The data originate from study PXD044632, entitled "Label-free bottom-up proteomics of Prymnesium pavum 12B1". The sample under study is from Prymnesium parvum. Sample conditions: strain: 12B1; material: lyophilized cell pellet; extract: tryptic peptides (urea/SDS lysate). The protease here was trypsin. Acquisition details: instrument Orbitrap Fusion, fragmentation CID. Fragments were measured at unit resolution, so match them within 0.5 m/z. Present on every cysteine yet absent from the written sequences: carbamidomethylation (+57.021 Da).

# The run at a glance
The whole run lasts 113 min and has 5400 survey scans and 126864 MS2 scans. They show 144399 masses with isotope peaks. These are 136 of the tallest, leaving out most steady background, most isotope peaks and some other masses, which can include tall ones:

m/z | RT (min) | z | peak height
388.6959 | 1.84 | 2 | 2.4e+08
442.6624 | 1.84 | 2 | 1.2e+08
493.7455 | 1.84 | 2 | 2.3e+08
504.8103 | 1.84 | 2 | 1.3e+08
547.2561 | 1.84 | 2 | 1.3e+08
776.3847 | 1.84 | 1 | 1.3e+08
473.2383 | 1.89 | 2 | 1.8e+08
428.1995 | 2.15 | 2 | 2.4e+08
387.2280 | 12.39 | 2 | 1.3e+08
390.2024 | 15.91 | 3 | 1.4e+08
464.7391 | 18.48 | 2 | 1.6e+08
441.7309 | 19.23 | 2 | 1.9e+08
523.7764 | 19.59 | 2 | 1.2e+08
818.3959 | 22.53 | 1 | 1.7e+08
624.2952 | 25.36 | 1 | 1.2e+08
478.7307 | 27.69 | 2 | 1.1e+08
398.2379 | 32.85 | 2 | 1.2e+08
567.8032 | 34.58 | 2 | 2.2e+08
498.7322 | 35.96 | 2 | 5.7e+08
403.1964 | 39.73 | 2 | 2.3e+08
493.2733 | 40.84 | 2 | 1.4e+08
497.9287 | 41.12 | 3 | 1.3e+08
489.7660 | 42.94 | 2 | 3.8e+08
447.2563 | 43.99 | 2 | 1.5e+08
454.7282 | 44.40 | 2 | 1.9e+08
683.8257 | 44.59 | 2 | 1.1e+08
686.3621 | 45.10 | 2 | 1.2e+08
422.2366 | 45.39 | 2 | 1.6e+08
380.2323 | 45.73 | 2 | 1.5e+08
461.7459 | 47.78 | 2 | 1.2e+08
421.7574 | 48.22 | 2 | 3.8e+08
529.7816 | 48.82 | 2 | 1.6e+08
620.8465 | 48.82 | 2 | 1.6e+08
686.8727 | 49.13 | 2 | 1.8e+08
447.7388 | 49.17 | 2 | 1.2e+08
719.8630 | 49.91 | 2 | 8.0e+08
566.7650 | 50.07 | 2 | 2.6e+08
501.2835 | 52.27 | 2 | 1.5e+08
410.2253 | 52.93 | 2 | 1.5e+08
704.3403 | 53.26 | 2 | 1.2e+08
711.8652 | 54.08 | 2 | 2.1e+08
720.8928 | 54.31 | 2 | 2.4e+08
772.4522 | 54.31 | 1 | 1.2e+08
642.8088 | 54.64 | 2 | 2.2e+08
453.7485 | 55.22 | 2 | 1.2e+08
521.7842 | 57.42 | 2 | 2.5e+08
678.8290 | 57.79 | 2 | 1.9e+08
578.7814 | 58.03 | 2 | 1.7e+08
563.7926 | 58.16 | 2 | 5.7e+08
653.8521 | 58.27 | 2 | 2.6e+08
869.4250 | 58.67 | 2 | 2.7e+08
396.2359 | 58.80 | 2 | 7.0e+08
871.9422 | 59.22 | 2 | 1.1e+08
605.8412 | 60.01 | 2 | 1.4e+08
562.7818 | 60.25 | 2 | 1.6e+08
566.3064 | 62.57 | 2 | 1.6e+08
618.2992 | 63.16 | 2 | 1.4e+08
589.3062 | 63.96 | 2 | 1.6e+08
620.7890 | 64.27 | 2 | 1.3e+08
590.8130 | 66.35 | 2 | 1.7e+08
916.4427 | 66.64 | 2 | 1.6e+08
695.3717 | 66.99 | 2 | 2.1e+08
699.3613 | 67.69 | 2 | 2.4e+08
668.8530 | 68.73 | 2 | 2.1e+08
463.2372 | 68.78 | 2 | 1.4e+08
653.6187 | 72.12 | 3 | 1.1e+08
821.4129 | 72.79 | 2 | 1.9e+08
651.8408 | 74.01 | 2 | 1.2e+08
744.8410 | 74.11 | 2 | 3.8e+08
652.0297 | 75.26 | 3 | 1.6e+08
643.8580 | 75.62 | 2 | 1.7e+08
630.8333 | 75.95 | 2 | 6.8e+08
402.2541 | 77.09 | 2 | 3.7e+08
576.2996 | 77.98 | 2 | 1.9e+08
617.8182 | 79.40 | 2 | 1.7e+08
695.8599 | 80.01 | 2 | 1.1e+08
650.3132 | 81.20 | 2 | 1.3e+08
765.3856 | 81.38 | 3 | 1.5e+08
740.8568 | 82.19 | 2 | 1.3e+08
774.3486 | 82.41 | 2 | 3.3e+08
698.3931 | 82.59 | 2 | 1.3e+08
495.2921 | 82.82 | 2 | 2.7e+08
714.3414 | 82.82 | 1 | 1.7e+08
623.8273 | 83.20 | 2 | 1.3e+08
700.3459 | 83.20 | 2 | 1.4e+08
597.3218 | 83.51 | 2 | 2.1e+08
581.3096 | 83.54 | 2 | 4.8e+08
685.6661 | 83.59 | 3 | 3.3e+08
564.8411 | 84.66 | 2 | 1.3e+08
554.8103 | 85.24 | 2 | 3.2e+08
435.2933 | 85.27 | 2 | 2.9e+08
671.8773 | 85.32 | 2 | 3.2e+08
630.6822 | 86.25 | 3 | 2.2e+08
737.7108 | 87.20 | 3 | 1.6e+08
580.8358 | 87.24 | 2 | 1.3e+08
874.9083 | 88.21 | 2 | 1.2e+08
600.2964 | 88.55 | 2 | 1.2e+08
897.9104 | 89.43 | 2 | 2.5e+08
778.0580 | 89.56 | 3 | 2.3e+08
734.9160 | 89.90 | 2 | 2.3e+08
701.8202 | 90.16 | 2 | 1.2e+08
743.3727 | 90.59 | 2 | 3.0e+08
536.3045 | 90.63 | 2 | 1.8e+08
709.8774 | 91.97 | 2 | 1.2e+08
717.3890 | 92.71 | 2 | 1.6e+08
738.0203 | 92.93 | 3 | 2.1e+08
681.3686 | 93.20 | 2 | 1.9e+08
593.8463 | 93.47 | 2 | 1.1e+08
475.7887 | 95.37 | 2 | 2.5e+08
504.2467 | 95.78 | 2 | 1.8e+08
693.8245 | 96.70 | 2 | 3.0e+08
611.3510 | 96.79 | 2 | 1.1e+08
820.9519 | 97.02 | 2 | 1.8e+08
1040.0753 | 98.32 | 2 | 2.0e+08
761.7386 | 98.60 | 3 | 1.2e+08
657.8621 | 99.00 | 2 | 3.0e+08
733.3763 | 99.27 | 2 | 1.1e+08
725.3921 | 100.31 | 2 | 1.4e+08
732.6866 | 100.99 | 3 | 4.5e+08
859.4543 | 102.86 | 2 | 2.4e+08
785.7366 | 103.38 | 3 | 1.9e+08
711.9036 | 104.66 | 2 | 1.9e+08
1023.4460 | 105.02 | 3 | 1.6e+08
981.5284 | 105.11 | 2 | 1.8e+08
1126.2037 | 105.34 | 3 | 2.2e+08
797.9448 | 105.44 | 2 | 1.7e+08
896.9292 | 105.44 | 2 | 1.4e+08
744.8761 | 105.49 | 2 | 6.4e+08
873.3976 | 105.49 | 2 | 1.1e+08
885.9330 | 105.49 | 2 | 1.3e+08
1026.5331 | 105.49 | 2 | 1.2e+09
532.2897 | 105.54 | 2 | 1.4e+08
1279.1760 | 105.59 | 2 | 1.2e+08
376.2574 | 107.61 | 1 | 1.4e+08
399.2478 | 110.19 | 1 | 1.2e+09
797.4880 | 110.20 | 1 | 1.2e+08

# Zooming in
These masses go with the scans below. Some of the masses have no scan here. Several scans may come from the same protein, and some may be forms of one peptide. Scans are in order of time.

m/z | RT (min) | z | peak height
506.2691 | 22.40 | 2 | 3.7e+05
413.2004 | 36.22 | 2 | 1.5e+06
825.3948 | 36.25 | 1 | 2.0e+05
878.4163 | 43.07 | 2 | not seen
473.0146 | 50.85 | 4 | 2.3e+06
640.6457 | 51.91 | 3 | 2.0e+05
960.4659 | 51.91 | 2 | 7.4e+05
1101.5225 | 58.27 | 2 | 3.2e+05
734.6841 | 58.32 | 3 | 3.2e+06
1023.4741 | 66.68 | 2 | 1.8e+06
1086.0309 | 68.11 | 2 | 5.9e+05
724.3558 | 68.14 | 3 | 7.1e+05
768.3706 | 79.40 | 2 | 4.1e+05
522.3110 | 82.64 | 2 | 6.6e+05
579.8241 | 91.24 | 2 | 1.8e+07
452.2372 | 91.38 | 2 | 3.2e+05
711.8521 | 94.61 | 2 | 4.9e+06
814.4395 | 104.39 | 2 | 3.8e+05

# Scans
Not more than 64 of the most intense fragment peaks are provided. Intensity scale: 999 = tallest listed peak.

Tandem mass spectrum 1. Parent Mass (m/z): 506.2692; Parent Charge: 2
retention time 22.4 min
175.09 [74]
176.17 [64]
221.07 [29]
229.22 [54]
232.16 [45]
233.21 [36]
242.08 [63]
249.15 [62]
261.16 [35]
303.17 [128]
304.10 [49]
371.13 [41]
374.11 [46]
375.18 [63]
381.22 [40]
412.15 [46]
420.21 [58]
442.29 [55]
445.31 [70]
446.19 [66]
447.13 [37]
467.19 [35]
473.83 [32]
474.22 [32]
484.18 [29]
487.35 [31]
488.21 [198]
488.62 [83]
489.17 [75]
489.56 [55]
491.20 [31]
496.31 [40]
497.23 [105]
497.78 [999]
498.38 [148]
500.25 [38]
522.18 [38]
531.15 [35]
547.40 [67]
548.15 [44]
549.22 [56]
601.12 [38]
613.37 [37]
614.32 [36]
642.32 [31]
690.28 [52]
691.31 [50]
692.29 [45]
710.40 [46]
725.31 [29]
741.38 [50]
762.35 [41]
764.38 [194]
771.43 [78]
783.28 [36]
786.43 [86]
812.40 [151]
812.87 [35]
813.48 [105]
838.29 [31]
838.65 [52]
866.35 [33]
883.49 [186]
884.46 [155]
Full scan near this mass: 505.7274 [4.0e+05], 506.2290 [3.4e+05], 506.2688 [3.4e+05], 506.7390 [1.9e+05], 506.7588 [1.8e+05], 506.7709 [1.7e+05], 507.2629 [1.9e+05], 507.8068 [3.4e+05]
Best hit: KAAQQYFR
Reliability: very strong, 99%
Other possibilities: none found
Source protein: Proteasome subunit alpha type (AB1Y20_021481, A0AB34JLN7)
Fragment matches: y7 883.49, y6 812.40, parent-18(2+) 497.23, y1 175.09, b6 690.28, y5 741.38, b4-18 381.22, y4 613.37, y3-18 467.19

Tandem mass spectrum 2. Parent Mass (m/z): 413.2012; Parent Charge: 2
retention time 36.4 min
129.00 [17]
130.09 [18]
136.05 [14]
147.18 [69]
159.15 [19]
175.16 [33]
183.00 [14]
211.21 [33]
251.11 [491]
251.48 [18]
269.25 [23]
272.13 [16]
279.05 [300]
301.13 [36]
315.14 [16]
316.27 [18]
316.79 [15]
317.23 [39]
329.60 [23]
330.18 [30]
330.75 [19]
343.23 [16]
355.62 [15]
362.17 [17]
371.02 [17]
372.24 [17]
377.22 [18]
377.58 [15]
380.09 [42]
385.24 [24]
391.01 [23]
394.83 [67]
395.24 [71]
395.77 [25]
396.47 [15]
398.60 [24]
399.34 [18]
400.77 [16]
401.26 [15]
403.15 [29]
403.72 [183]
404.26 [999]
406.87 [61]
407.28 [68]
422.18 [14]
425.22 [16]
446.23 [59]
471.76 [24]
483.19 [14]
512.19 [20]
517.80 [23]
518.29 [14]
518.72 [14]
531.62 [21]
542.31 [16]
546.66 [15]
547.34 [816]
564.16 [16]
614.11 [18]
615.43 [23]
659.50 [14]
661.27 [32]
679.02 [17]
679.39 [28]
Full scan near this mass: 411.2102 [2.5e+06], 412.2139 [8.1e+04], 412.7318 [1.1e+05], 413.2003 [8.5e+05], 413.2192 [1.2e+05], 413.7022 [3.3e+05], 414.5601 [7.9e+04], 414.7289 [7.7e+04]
Best hit: DYTEGIK
Reliability: very strong, 98%
Other possibilities: none found
Source protein: Uncharacterized protein (AB1Y20_006771, A0AB34J1B5)
Fragment matches: parent-18(2+) 404.26, y5 547.34, a2 251.11, b2 279.05, y1 147.18, y4 446.23, b3 380.09, y3 317.23, b6-18 661.27, b6 679.39

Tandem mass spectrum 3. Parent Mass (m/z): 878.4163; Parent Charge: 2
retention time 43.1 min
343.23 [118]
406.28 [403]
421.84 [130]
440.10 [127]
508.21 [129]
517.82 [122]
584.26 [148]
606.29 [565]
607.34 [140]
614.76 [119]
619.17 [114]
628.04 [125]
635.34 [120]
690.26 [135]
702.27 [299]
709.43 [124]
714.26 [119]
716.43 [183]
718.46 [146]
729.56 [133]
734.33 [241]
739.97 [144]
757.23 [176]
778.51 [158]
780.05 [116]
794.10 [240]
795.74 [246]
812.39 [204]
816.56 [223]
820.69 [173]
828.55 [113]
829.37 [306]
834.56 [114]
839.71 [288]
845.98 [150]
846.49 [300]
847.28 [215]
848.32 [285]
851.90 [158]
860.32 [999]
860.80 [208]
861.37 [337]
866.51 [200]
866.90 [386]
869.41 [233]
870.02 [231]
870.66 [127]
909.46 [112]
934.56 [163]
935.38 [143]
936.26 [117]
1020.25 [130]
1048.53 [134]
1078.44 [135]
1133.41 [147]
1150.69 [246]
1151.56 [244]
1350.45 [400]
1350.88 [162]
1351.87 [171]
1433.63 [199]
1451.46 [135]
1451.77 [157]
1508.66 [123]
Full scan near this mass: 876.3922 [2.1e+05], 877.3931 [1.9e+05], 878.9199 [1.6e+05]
Best hit: RYGEIVESTDAETGTK
Reliability: very strong, 99%
Other possibilities: none found
Source protein: Uncharacterized protein (AB1Y20_006771, A0AB34J1B5)
Fragment matches: y6 606.29, y4 406.28, b12 1350.45, b7-18 829.37, b10 1150.69, parent-18(2+) 869.41, b13-18 1433.63, b8 934.56, b13 1451.77, b10-17 1133.41, b6 718.46, y6 isotope 607.34, a6 or y13(2+) 690.26, b14 1508.66, b5 619.17, y9 909.46

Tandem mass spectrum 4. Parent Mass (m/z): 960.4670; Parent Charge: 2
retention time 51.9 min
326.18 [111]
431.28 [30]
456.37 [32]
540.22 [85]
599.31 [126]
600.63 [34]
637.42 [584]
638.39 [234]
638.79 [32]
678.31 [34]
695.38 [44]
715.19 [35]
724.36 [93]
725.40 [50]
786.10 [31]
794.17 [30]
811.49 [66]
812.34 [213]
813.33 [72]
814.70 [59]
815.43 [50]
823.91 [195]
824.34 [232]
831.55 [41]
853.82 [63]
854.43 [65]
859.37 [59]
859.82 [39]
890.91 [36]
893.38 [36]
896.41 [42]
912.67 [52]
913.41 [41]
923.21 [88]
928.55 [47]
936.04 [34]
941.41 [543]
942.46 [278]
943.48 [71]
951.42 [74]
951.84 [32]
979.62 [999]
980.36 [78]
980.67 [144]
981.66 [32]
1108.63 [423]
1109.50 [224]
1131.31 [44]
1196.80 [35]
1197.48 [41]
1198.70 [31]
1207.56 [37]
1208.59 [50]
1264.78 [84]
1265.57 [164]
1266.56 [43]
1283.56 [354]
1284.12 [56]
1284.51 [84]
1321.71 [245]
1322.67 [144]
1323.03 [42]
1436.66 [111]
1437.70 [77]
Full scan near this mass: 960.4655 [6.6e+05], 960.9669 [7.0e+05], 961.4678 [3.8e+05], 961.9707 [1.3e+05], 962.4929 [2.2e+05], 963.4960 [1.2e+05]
Best hit: SDAPIDGGVEPASSPPPQAK
Reliability: very strong, 99%
Other possibilities: none found
Source protein: Uncharacterized protein (AB1Y20_006771, A0AB34J1B5)
Fragment matches: y10 979.62, y6 637.42, b10 941.41, y11 1108.63, b14 1283.56, b10 isotope 942.46, y14 1321.71, y6 isotope 638.39, y17(2+) 824.34, b9 812.34, b14-18 1265.57, y14 isotope 1322.67, b6 599.31, y15 1436.66, y7 724.36, y5 540.22, y13 1264.78, y15 isotope 1437.70, parent-18(2+) 951.42, b9 isotope 813.33, y8 811.49, y7 isotope 725.40, b8-18 695.38, b14-18 isotope 1266.56, a10 913.41, y12 1207.56, a5 456.37

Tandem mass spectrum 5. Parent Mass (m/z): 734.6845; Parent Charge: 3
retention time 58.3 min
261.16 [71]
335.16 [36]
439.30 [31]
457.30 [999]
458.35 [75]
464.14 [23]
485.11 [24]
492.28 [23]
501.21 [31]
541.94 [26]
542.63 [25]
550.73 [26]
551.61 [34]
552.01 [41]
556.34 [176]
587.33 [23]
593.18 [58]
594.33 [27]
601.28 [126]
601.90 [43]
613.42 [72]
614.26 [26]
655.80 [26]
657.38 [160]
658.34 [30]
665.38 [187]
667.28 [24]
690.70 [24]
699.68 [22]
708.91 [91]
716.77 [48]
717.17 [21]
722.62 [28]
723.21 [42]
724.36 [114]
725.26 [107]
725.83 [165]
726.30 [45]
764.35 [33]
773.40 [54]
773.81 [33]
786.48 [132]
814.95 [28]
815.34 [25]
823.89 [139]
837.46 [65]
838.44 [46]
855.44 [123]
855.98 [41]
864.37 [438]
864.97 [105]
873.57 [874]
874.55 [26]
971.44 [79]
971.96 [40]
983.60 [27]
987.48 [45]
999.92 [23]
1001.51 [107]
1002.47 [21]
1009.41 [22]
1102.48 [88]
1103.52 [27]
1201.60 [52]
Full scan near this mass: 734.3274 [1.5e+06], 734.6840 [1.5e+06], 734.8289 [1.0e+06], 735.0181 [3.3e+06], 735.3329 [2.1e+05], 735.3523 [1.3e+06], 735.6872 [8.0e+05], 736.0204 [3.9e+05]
Best hit: RSPSEDDSIDVQSETVPVGGK
Reliability: very strong, 99%
Other possibilities: none found
Source protein: Uncharacterized protein (AB1Y20_006771, A0AB34J1B5)
Fragment matches: y5 457.30, y9 or b16(2+) 873.57, b16-18(2+) 864.37, y6 556.34, y7 657.38, b15(2+) or y16(2+) 823.89, y8 786.48, b11(2+) 601.28, y9-18 855.44, y10 1001.51, b10 1102.48, y5 isotope 458.35, y3 261.16, b14(2+) 773.40, b11 1201.60, b9 987.48, y5-18 439.30, y10(2+) 501.21, y7 isotope 658.34, b10 isotope 1103.52, y11(2+) 550.73, y10 isotope 1002.47

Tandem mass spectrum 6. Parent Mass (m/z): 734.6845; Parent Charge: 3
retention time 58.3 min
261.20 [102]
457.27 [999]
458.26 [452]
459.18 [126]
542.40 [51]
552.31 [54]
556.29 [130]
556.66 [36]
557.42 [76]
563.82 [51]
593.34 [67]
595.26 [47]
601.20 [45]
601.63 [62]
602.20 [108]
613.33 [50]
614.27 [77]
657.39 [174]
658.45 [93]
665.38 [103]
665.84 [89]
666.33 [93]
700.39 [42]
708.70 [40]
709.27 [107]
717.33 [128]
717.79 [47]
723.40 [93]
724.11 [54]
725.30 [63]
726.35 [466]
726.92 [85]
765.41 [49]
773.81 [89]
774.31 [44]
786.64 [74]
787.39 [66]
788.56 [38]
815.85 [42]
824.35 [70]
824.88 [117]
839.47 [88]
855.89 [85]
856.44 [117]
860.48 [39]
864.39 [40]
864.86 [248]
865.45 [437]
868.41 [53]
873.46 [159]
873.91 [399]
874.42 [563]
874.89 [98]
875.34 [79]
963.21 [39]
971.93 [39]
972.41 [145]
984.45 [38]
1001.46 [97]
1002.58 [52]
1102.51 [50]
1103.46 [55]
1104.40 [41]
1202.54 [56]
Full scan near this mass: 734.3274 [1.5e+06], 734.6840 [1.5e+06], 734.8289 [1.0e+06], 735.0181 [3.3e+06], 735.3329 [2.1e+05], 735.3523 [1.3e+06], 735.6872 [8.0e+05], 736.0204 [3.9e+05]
Same precursor as scan 5 and at about the same time. Shared peaks include that scan's b10, b11(2+), b14(2+), y3, y5, y6, y7 and y10.
Best hit: RSPSEDDSIDVQSETVPVGGK
Reliability: very strong, 99%
Other possibilities: none found
Source protein: Uncharacterized protein (AB1Y20_006771, A0AB34J1B5)
Fragment matches: y5 457.27, b8 874.42, b16-17(2+) or b16-18(2+) 864.86, y7 657.39, y9 or b16(2+) 873.46, y6 556.29, b8-18 or y9-17 856.44, b13(2+) 709.27, y3 261.20, y10 1001.46, y7 isotope 658.45, b14(2+) 773.81, b7 787.39, y10 isotope 1002.58, b10 1102.51, b11(2+) 601.20, b7 isotope 788.56

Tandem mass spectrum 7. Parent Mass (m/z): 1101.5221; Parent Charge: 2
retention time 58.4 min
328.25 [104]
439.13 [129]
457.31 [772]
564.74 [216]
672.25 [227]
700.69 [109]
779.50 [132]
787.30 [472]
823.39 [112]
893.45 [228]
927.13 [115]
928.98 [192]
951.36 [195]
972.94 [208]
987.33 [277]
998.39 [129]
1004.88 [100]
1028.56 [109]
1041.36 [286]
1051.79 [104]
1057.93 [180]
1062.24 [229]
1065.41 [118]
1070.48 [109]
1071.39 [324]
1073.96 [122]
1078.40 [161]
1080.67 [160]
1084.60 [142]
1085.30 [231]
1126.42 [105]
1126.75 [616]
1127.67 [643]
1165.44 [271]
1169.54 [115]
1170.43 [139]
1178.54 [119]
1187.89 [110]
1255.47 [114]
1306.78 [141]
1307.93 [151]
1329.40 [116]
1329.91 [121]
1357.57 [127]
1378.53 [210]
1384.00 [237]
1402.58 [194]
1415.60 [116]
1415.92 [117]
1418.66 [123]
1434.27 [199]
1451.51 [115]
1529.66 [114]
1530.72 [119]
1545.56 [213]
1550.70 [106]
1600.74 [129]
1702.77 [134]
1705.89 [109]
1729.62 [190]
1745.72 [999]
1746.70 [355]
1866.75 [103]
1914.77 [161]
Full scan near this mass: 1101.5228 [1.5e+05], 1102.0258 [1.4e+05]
Best hit: RSPSEDDSIDVQSETVPVGGK
Reliability: strong, 90%
Other possibilities: none found
Source protein: Uncharacterized protein (AB1Y20_006771, A0AB34J1B5)
Fragment matches: b16 1745.72, y5 457.31, b7 787.30, b16 isotope 1746.70, b9 987.33, b10-17 1085.30, b6 672.25, b14 1545.56, y5-18 439.13, y15 1530.72, b12 1329.40, y14 1415.60, y16(2+) 823.39, b20(2+) 1028.56

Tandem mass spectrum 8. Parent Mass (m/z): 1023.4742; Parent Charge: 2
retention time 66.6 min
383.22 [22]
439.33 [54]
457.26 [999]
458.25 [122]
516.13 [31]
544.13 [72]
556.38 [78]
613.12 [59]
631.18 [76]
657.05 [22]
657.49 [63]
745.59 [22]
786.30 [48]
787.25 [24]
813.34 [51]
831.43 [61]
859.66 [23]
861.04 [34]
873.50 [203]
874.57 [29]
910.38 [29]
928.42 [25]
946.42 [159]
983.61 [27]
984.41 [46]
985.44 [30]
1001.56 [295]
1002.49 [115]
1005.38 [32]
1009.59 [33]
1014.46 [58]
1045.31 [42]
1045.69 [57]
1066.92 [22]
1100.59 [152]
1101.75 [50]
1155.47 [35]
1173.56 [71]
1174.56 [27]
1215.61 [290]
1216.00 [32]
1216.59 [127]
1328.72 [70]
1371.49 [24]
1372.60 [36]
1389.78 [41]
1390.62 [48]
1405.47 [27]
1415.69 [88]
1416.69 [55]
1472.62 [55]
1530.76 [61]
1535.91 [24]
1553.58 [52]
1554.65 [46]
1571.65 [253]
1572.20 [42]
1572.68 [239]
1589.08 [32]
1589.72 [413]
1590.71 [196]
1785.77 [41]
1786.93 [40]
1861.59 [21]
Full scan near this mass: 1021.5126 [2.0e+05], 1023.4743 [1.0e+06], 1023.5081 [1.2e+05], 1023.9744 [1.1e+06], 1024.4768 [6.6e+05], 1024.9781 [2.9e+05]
Against scan 7, the neutral mass is about 156.10 Da lighter. Recurring here: that scan's y5, y14 and y15. Shifted by that mass: that scan's b6 to 516.13 (b5 here), b7 to 631.18 (b6 here), b9 to 831.43 (b8 here), b12 to 1173.56 (b11 here), b16 to 1589.72 (b15 here).
Best hit: SPSEDDSIDVQSETVPVGGK
Reliability: very strong, 99%
Other possibilities: none found
Source protein: Uncharacterized protein (AB1Y20_006771, A0AB34J1B5)
Fragment matches: y5 457.26, b15 1589.72, y10 1001.56, y12 1215.61, b15-18 1571.65, y9 873.50, b15 isotope 1590.71, b9 946.42, y11 1100.59, y5 isotope 458.25, y10 isotope 1002.49, y14 1415.69, y6 556.38, b6 631.18, b11 1173.56, y13 1328.72, y7 657.49, y15 1530.76, b8 831.43, parent-18(2+) 1014.46, y14 isotope 1416.69, b14-18 1472.62, y5-18 439.33, b8-18 813.34, y11 isotope 1101.75, b17 1785.77, b17 isotope 1786.93, b13-17 1372.60, b11-18 1155.47, b5 516.13, y9 isotope 874.57, y10-18 983.61, b11 isotope 1174.56, b9-18 928.42, b13-18 1371.49, b4-18 383.22

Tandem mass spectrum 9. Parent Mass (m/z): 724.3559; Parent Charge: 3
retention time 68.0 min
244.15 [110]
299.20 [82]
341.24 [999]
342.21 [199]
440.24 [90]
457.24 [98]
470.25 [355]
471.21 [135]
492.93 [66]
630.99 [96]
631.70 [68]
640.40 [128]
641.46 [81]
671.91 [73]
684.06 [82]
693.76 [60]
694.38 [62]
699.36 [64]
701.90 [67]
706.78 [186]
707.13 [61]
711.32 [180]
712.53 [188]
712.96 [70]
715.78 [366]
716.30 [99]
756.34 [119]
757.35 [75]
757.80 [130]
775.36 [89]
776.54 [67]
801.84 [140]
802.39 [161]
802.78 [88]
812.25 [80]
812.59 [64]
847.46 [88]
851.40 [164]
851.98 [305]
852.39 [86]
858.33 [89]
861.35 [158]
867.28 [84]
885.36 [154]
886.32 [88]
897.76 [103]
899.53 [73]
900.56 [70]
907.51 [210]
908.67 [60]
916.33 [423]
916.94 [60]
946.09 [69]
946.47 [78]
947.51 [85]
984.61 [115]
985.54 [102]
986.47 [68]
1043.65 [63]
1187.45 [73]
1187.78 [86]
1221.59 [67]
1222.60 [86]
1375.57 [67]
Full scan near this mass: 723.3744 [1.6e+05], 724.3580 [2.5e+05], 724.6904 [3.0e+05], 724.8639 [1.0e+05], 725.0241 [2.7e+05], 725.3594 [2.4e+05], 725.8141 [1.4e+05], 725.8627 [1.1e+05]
Best hit: QAVGTPAMEVSGGSSTAAVEPPK
Reliability: very strong, 99%
Other possibilities: none found
Source protein: Uncharacterized protein (AB1Y20_006771, A0AB34J1B5)
Fragment matches: y3 341.24, b20(2+) 916.33, y4 470.25, y7 711.32, b19(2+) 851.40, b9 885.36, b18(2+) 801.84, y4 isotope 471.21, y6 640.40, b8 756.34, b10 984.61, y2 244.15, b5 457.24, b5-17 440.24, y18(2+) 858.33, b9 isotope 886.32, b3 299.20, y13 1187.45, y8 812.59, y15-18(2+) 699.36, y11 1043.65, y7-17 694.38

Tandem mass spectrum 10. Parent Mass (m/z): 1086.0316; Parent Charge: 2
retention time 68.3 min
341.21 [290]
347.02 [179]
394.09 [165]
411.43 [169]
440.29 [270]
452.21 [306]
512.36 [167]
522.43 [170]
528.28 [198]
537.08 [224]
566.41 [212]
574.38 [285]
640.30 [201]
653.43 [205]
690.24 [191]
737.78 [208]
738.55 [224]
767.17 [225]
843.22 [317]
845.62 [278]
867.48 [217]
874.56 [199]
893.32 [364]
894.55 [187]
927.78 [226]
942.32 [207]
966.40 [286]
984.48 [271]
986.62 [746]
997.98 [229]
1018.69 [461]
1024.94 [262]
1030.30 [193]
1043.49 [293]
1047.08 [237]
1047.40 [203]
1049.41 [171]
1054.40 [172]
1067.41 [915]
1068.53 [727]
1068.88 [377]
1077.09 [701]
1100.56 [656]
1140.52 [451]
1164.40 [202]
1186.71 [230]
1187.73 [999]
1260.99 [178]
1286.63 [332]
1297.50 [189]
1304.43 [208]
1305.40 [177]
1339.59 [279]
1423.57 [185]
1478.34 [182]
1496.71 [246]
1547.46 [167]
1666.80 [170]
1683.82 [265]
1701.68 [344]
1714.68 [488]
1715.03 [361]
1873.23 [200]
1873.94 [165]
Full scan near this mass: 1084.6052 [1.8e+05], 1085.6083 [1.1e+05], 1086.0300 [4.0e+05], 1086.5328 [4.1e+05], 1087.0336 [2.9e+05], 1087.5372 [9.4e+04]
The same neutral mass as scan 9, in a different charge state and at about the same time. Shared peaks include scan 9's b10, y3, y6, y11 and y13.
Best hit: QAVGTPAMEVSGGSSTAAVEPPK
Reliability: strong, 90%
Other possibilities: none found
Source protein: Uncharacterized protein (AB1Y20_006771, A0AB34J1B5)
Fragment matches: y13 1187.73, y10 or y21(2+) 986.62, parent-18(2+) 1077.09, y12 1100.56, y18 1714.68, b19 1701.68, y14 1286.63, y4-18 452.21, y11 1043.49, y3 341.21, b10-18 966.40, b10 984.48, b5-17 440.29, b19-18 1683.82, b6-17 537.08, b8-18 738.55, b9-18 867.48, y6 640.30, b11-17 1054.40, y11(2+) 522.43

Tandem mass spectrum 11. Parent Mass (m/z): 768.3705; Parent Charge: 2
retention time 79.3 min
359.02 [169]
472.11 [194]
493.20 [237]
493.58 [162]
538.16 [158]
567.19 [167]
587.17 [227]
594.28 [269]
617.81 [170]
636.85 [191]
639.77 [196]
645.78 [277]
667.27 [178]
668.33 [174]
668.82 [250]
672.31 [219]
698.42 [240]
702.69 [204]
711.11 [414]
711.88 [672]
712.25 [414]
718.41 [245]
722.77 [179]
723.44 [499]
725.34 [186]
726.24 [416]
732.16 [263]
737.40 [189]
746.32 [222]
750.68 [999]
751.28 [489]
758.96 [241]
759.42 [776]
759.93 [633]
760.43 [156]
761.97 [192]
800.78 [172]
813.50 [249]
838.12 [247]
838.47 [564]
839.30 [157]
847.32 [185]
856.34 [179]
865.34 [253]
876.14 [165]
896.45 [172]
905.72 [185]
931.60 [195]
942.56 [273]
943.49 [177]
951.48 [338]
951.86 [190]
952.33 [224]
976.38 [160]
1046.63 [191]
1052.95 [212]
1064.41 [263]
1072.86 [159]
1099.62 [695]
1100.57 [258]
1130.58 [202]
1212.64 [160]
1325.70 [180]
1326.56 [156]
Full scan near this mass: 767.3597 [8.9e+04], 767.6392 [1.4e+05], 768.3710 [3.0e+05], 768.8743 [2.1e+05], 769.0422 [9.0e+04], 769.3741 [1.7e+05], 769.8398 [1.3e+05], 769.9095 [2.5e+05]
Best hit: LPTCLIDETSMQK
Reliability: very strong, 99%
Other possibilities: none found
Source protein: Proteasome subunit alpha type (AB1Y20_021481, A0AB34JLN7)
Fragment matches: parent-18(2+) 759.42, y12(2+) 711.88, y7 838.47, y6 723.44, y8 951.48, b8 942.56, y5 594.28, y9 1064.41, b7 813.50, b6 698.42, y4 493.20, b10 1130.58, b4 472.11, y11 1325.70, b8 isotope 943.49, b5-18 567.19, y7 isotope 839.30, y11 isotope 1326.56

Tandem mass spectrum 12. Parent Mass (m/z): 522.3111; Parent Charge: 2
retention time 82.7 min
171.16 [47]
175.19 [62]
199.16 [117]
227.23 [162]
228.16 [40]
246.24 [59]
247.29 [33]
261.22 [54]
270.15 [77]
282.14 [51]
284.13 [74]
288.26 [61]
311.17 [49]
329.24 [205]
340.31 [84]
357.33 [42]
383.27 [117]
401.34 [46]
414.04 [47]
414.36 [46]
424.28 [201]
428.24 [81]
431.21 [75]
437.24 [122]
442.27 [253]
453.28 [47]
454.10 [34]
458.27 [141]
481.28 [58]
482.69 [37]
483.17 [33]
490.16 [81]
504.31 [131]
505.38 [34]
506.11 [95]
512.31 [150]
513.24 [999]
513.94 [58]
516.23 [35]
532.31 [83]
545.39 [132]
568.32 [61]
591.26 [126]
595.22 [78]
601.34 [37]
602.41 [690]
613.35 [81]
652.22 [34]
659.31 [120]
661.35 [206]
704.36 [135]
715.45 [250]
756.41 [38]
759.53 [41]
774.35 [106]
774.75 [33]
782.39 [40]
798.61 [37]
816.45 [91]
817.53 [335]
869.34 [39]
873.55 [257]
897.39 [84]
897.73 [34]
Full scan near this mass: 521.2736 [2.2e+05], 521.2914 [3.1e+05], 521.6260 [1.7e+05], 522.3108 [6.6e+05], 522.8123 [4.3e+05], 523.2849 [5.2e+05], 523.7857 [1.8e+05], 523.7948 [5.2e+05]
Best hit: GIGTLGSGLLR
Reliability: very strong, 99%
Other possibilities: none found
Source protein: Vacuolar protein 8 (AB1Y20_010653, A0AB34IRE1)
Fragment matches: parent-18(2+) 513.24, y6 602.41, y9 873.55, b5 442.27, y7 715.45, b4 329.24, b5-18 424.28, y4 458.27, y5 545.39, y9(2+) 437.24, y3-18 383.27, y8 816.45, y2-18 270.15, y1 175.19, y2 288.26, b7-18 568.32, b6-18 481.28, b4-18 311.17, b2 171.16, y3 401.34, b3 228.16, b9 756.41

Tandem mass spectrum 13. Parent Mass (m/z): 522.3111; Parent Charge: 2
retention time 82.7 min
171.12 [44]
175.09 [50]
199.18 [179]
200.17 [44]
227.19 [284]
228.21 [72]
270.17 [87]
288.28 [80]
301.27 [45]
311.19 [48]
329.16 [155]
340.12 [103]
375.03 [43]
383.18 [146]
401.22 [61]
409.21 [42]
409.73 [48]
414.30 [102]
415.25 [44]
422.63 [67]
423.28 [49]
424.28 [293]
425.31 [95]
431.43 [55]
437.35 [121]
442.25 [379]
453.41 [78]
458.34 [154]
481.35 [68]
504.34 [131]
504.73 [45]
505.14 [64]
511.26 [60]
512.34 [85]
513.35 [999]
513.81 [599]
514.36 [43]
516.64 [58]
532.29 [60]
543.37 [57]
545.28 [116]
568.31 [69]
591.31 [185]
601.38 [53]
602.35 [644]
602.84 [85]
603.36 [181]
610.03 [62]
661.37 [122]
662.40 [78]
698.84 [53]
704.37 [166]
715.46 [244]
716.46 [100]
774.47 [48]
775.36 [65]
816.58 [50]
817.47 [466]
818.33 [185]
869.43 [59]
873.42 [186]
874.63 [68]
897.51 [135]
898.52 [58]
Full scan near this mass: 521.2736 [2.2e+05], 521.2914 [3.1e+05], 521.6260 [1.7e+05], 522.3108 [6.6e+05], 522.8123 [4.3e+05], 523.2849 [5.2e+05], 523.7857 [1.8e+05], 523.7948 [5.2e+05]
The same precursor as scan 12 and at about the same time. The peaks in common include that scan's y3, y4, y5, y6, y7, y8, y9 and y9(2+).
Best hit: GIGTLGSGLLR
Reliability: very strong, 99%
Other possibilities: none found
Source protein: Vacuolar protein 8 (AB1Y20_010653, A0AB34IRE1)
Fragment matches: parent-18(2+) 513.35, y6 602.35, b5 442.25, b5-18 424.28, y7 715.46, y9 873.42, b4 329.16, y4 458.34, y3-18 383.18, y9(2+) 437.35, y5 545.28, a5 414.30, y7 isotope 716.46, b5-18 isotope 425.31, y2-18 270.17, y2 288.28, b7-18 568.31, b6-18 481.35, y3 401.22, b10 869.43, y8 816.58, y1 175.09, b4-18 311.19, a4 301.27, b2 171.12

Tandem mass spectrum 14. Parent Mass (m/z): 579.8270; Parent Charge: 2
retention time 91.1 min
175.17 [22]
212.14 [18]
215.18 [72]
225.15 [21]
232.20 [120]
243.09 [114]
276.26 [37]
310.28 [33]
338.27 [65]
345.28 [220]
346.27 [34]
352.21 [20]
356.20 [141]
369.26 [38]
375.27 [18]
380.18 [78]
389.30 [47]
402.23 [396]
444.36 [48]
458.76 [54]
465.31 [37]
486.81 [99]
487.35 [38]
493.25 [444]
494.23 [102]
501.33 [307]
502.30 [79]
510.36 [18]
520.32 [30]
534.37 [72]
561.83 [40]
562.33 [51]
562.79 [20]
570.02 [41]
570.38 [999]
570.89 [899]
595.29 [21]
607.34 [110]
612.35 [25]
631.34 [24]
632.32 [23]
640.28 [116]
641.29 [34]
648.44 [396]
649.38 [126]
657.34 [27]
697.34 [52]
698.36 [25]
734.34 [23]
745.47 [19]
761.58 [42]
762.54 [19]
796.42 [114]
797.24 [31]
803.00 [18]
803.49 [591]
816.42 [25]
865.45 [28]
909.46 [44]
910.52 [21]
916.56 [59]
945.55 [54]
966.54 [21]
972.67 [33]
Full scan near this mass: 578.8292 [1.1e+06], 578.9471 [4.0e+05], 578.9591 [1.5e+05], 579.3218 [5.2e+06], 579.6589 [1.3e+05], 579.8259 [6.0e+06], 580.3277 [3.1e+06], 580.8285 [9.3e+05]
Best hit: EIIPVSMLTR
Reliability: very strong, 99%
Other possibilities: none found
Source protein: Proteasome subunit alpha type (AB1Y20_021481, A0AB34JLN7)
Fragment matches: parent-18(2+) 570.38, y7 803.49, y7(2+) 402.23, b3 356.20, b2 243.09, y5 607.34, a2 215.18, b5-18 534.37, b3-18 338.27, y8 916.56, y8(2+) 458.76, y3 389.30, y2 276.26, y4 520.32, b8-18 865.45, y1 175.17, b9-18 966.54, b2-18 225.15

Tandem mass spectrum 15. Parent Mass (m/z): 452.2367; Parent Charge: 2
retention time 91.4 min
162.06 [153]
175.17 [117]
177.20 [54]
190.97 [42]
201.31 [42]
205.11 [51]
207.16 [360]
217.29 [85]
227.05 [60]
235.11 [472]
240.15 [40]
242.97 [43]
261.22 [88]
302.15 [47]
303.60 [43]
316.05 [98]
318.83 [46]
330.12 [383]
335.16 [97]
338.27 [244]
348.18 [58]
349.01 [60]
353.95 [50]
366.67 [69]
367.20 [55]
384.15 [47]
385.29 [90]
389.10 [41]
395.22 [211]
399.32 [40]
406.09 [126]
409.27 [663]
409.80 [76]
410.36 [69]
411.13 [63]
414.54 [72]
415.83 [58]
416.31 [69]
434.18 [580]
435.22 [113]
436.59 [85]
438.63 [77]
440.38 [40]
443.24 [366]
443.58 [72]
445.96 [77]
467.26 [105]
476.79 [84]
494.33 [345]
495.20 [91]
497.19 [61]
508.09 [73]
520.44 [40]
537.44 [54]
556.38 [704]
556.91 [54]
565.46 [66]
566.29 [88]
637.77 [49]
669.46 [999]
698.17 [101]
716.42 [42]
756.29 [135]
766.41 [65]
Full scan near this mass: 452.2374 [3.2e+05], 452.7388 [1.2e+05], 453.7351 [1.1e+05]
Best hit: FSLFAYR
Reliability: very strong, 99%
Other possibilities: none found
Source protein: MHD domain-containing protein (AB1Y20_022658, A0AB34JGW6)
Fragment matches: y5 669.46, y4 556.38, y3 409.27, b2 235.11, parent-18(2+) 443.24, a2 207.16, y2 338.27, y1 175.17, a4 467.26, y5(2+) 335.16, b5 566.29, b2-18 217.29, b3 348.18

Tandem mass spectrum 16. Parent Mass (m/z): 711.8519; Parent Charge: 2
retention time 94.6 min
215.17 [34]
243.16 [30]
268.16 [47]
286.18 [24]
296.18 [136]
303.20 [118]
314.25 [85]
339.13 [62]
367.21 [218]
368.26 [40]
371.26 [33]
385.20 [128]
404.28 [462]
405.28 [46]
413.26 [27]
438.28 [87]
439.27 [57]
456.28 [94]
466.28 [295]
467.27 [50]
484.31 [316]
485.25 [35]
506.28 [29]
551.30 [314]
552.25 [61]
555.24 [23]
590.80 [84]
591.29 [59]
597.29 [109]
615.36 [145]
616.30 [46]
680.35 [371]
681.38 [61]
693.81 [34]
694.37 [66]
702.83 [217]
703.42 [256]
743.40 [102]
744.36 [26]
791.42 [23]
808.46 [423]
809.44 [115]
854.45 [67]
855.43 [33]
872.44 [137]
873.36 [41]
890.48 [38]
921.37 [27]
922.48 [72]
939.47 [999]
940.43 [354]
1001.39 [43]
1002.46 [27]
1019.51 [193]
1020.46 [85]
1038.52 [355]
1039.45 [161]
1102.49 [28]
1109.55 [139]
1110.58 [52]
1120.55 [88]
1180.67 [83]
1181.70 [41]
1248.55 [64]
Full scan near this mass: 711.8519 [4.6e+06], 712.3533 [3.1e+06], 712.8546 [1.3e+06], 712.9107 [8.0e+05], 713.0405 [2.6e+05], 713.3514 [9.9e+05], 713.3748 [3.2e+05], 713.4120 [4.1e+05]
Best hit: ELAAVMQEFTQR
Reliability: very strong, 99%
Other possibilities: none found
Source protein: Proteasome subunit alpha type (AB1Y20_021481, A0AB34JLN7)
Fragment matches: y7 939.47, y3 404.28, y6 808.46, y5 680.35, y8 1038.52, y7 isotope 940.43, b5 484.31, y4 551.30, b5-18 466.28, b4-18 367.21, parent-18(2+) 702.83, b9 1019.51, y8 isotope 1039.45, b6 615.36, y9 1109.55, b8 872.44, b3-18 296.18, b4 385.20, y2 303.20, y6 isotope 809.44, b6-18 597.29, b7 743.40, a5 456.28, b10 1120.55, b3 314.25, b9 isotope 1020.46, y10(2+) 590.80, y10 1180.67, y7-17 922.48, b8-18 854.45, b11 1248.55, y4 isotope 552.25, y5 isotope 681.38, y9 isotope 1110.58, y3 isotope 405.28, b6 isotope 616.30, y10 isotope 1181.70, b8 isotope 873.36, b4-18 isotope 368.26, b5 isotope 485.25, a2 215.17, b2 243.16, b10-18 1102.49, y7-18 921.37, b7 isotope 744.36, y9(2+) 555.24, y6-17 791.42

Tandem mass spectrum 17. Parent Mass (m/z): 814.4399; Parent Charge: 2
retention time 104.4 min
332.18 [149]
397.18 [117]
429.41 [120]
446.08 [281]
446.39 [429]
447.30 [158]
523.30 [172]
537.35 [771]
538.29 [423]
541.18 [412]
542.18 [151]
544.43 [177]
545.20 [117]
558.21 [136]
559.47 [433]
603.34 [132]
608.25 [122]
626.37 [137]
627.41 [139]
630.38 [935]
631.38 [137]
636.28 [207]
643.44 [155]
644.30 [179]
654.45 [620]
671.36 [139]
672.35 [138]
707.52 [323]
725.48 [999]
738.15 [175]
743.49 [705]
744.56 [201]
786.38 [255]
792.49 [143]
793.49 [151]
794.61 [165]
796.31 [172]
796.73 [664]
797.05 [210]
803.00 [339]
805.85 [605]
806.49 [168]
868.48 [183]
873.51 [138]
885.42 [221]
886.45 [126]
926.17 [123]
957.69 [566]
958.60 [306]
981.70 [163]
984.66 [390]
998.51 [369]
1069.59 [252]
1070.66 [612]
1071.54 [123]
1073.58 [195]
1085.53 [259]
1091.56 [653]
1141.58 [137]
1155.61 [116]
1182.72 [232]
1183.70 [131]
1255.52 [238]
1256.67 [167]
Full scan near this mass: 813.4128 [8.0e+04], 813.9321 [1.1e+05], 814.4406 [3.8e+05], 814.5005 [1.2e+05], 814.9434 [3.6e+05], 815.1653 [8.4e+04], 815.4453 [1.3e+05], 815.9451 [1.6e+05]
Best hit: LGAMNALDVLAINNAK
Reliability: very strong, 99%
Other possibilities: none found
Source protein: Vacuolar protein 8 (AB1Y20_010653, A0AB34IRE1)
Fragment matches: y7-18 725.48, y6 630.38, y7 743.49, b7-17 654.45, y10 1070.66, parent-18(2+) 805.85, y9 957.69, y5 559.47, y4 446.39, b10 998.51, y9 isotope 958.60, b8 786.38, b11 1069.59, b12 1182.72, b9 885.42, y7 isotope 744.56, b9-17 868.48, y4 isotope 447.30, a7 643.44, y3 332.18, b7 671.36, y11 1141.58, y6 isotope 631.38, b6 558.21, b12 isotope 1183.70, b9 isotope 886.45, y10 isotope 1071.54

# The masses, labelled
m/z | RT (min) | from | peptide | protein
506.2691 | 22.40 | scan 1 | KAAQQYFR | Proteasome subunit alpha type (A0AB34JLN7)
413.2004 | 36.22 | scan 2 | DYTEGIK | Uncharacterized protein (A0AB34J1B5)
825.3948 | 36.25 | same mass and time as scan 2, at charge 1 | DYTEGIK | Uncharacterized protein (A0AB34J1B5)
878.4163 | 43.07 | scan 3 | RYGEIVESTDAETGTK | Uncharacterized protein (A0AB34J1B5)
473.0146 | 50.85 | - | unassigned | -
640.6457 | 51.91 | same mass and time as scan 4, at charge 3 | SDAPIDGGVEPASSPPPQAK | Uncharacterized protein (A0AB34J1B5)
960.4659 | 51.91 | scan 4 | SDAPIDGGVEPASSPPPQAK | Uncharacterized protein (A0AB34J1B5)
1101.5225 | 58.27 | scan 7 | RSPSEDDSIDVQSETVPVGGK | Uncharacterized protein (A0AB34J1B5)
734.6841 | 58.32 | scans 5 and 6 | RSPSEDDSIDVQSETVPVGGK | Uncharacterized protein (A0AB34J1B5)
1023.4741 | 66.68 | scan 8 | SPSEDDSIDVQSETVPVGGK | Uncharacterized protein (A0AB34J1B5)
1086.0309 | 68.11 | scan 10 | QAVGTPAMEVSGGSSTAAVEPPK | Uncharacterized protein (A0AB34J1B5)
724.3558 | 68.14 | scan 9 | QAVGTPAMEVSGGSSTAAVEPPK | Uncharacterized protein (A0AB34J1B5)
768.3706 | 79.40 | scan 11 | LPTCLIDETSMQK | Proteasome subunit alpha type (A0AB34JLN7)
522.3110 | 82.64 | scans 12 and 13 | GIGTLGSGLLR | Vacuolar protein 8 (A0AB34IRE1)
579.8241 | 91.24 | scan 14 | EIIPVSMLTR | Proteasome subunit alpha type (A0AB34JLN7)
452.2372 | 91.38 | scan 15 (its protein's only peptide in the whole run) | FSLFAYR | MHD domain-containing protein (A0AB34JGW6) (rests on one peptide)
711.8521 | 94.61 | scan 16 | ELAAVMQEFTQR | Proteasome subunit alpha type (A0AB34JLN7)
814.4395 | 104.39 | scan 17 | LGAMNALDVLAINNAK | Vacuolar protein 8 (A0AB34IRE1)

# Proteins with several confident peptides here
- Scans 1, 11, 14 and 16: 4 peptides of Proteasome subunit alpha type (AB1Y20_021481, A0AB34JLN7). These scans cover residues 52-64, 92-99 and 103-124 of its 235 residues.
- Scans 2, 3, 4, 5, 6, 7, 8, 9 and 10: 6 peptides of Uncharacterized protein (AB1Y20_006771, A0AB34J1B5). These scans cover residues 376-382, 475-497, 504-519 and 537-577 of its 589 residues.
- Scans 12, 13 and 17: 2 peptides of Vacuolar protein 8 (AB1Y20_010653, A0AB34IRE1). These scans cover residues 221-236 and 252-262 of its 330 residues.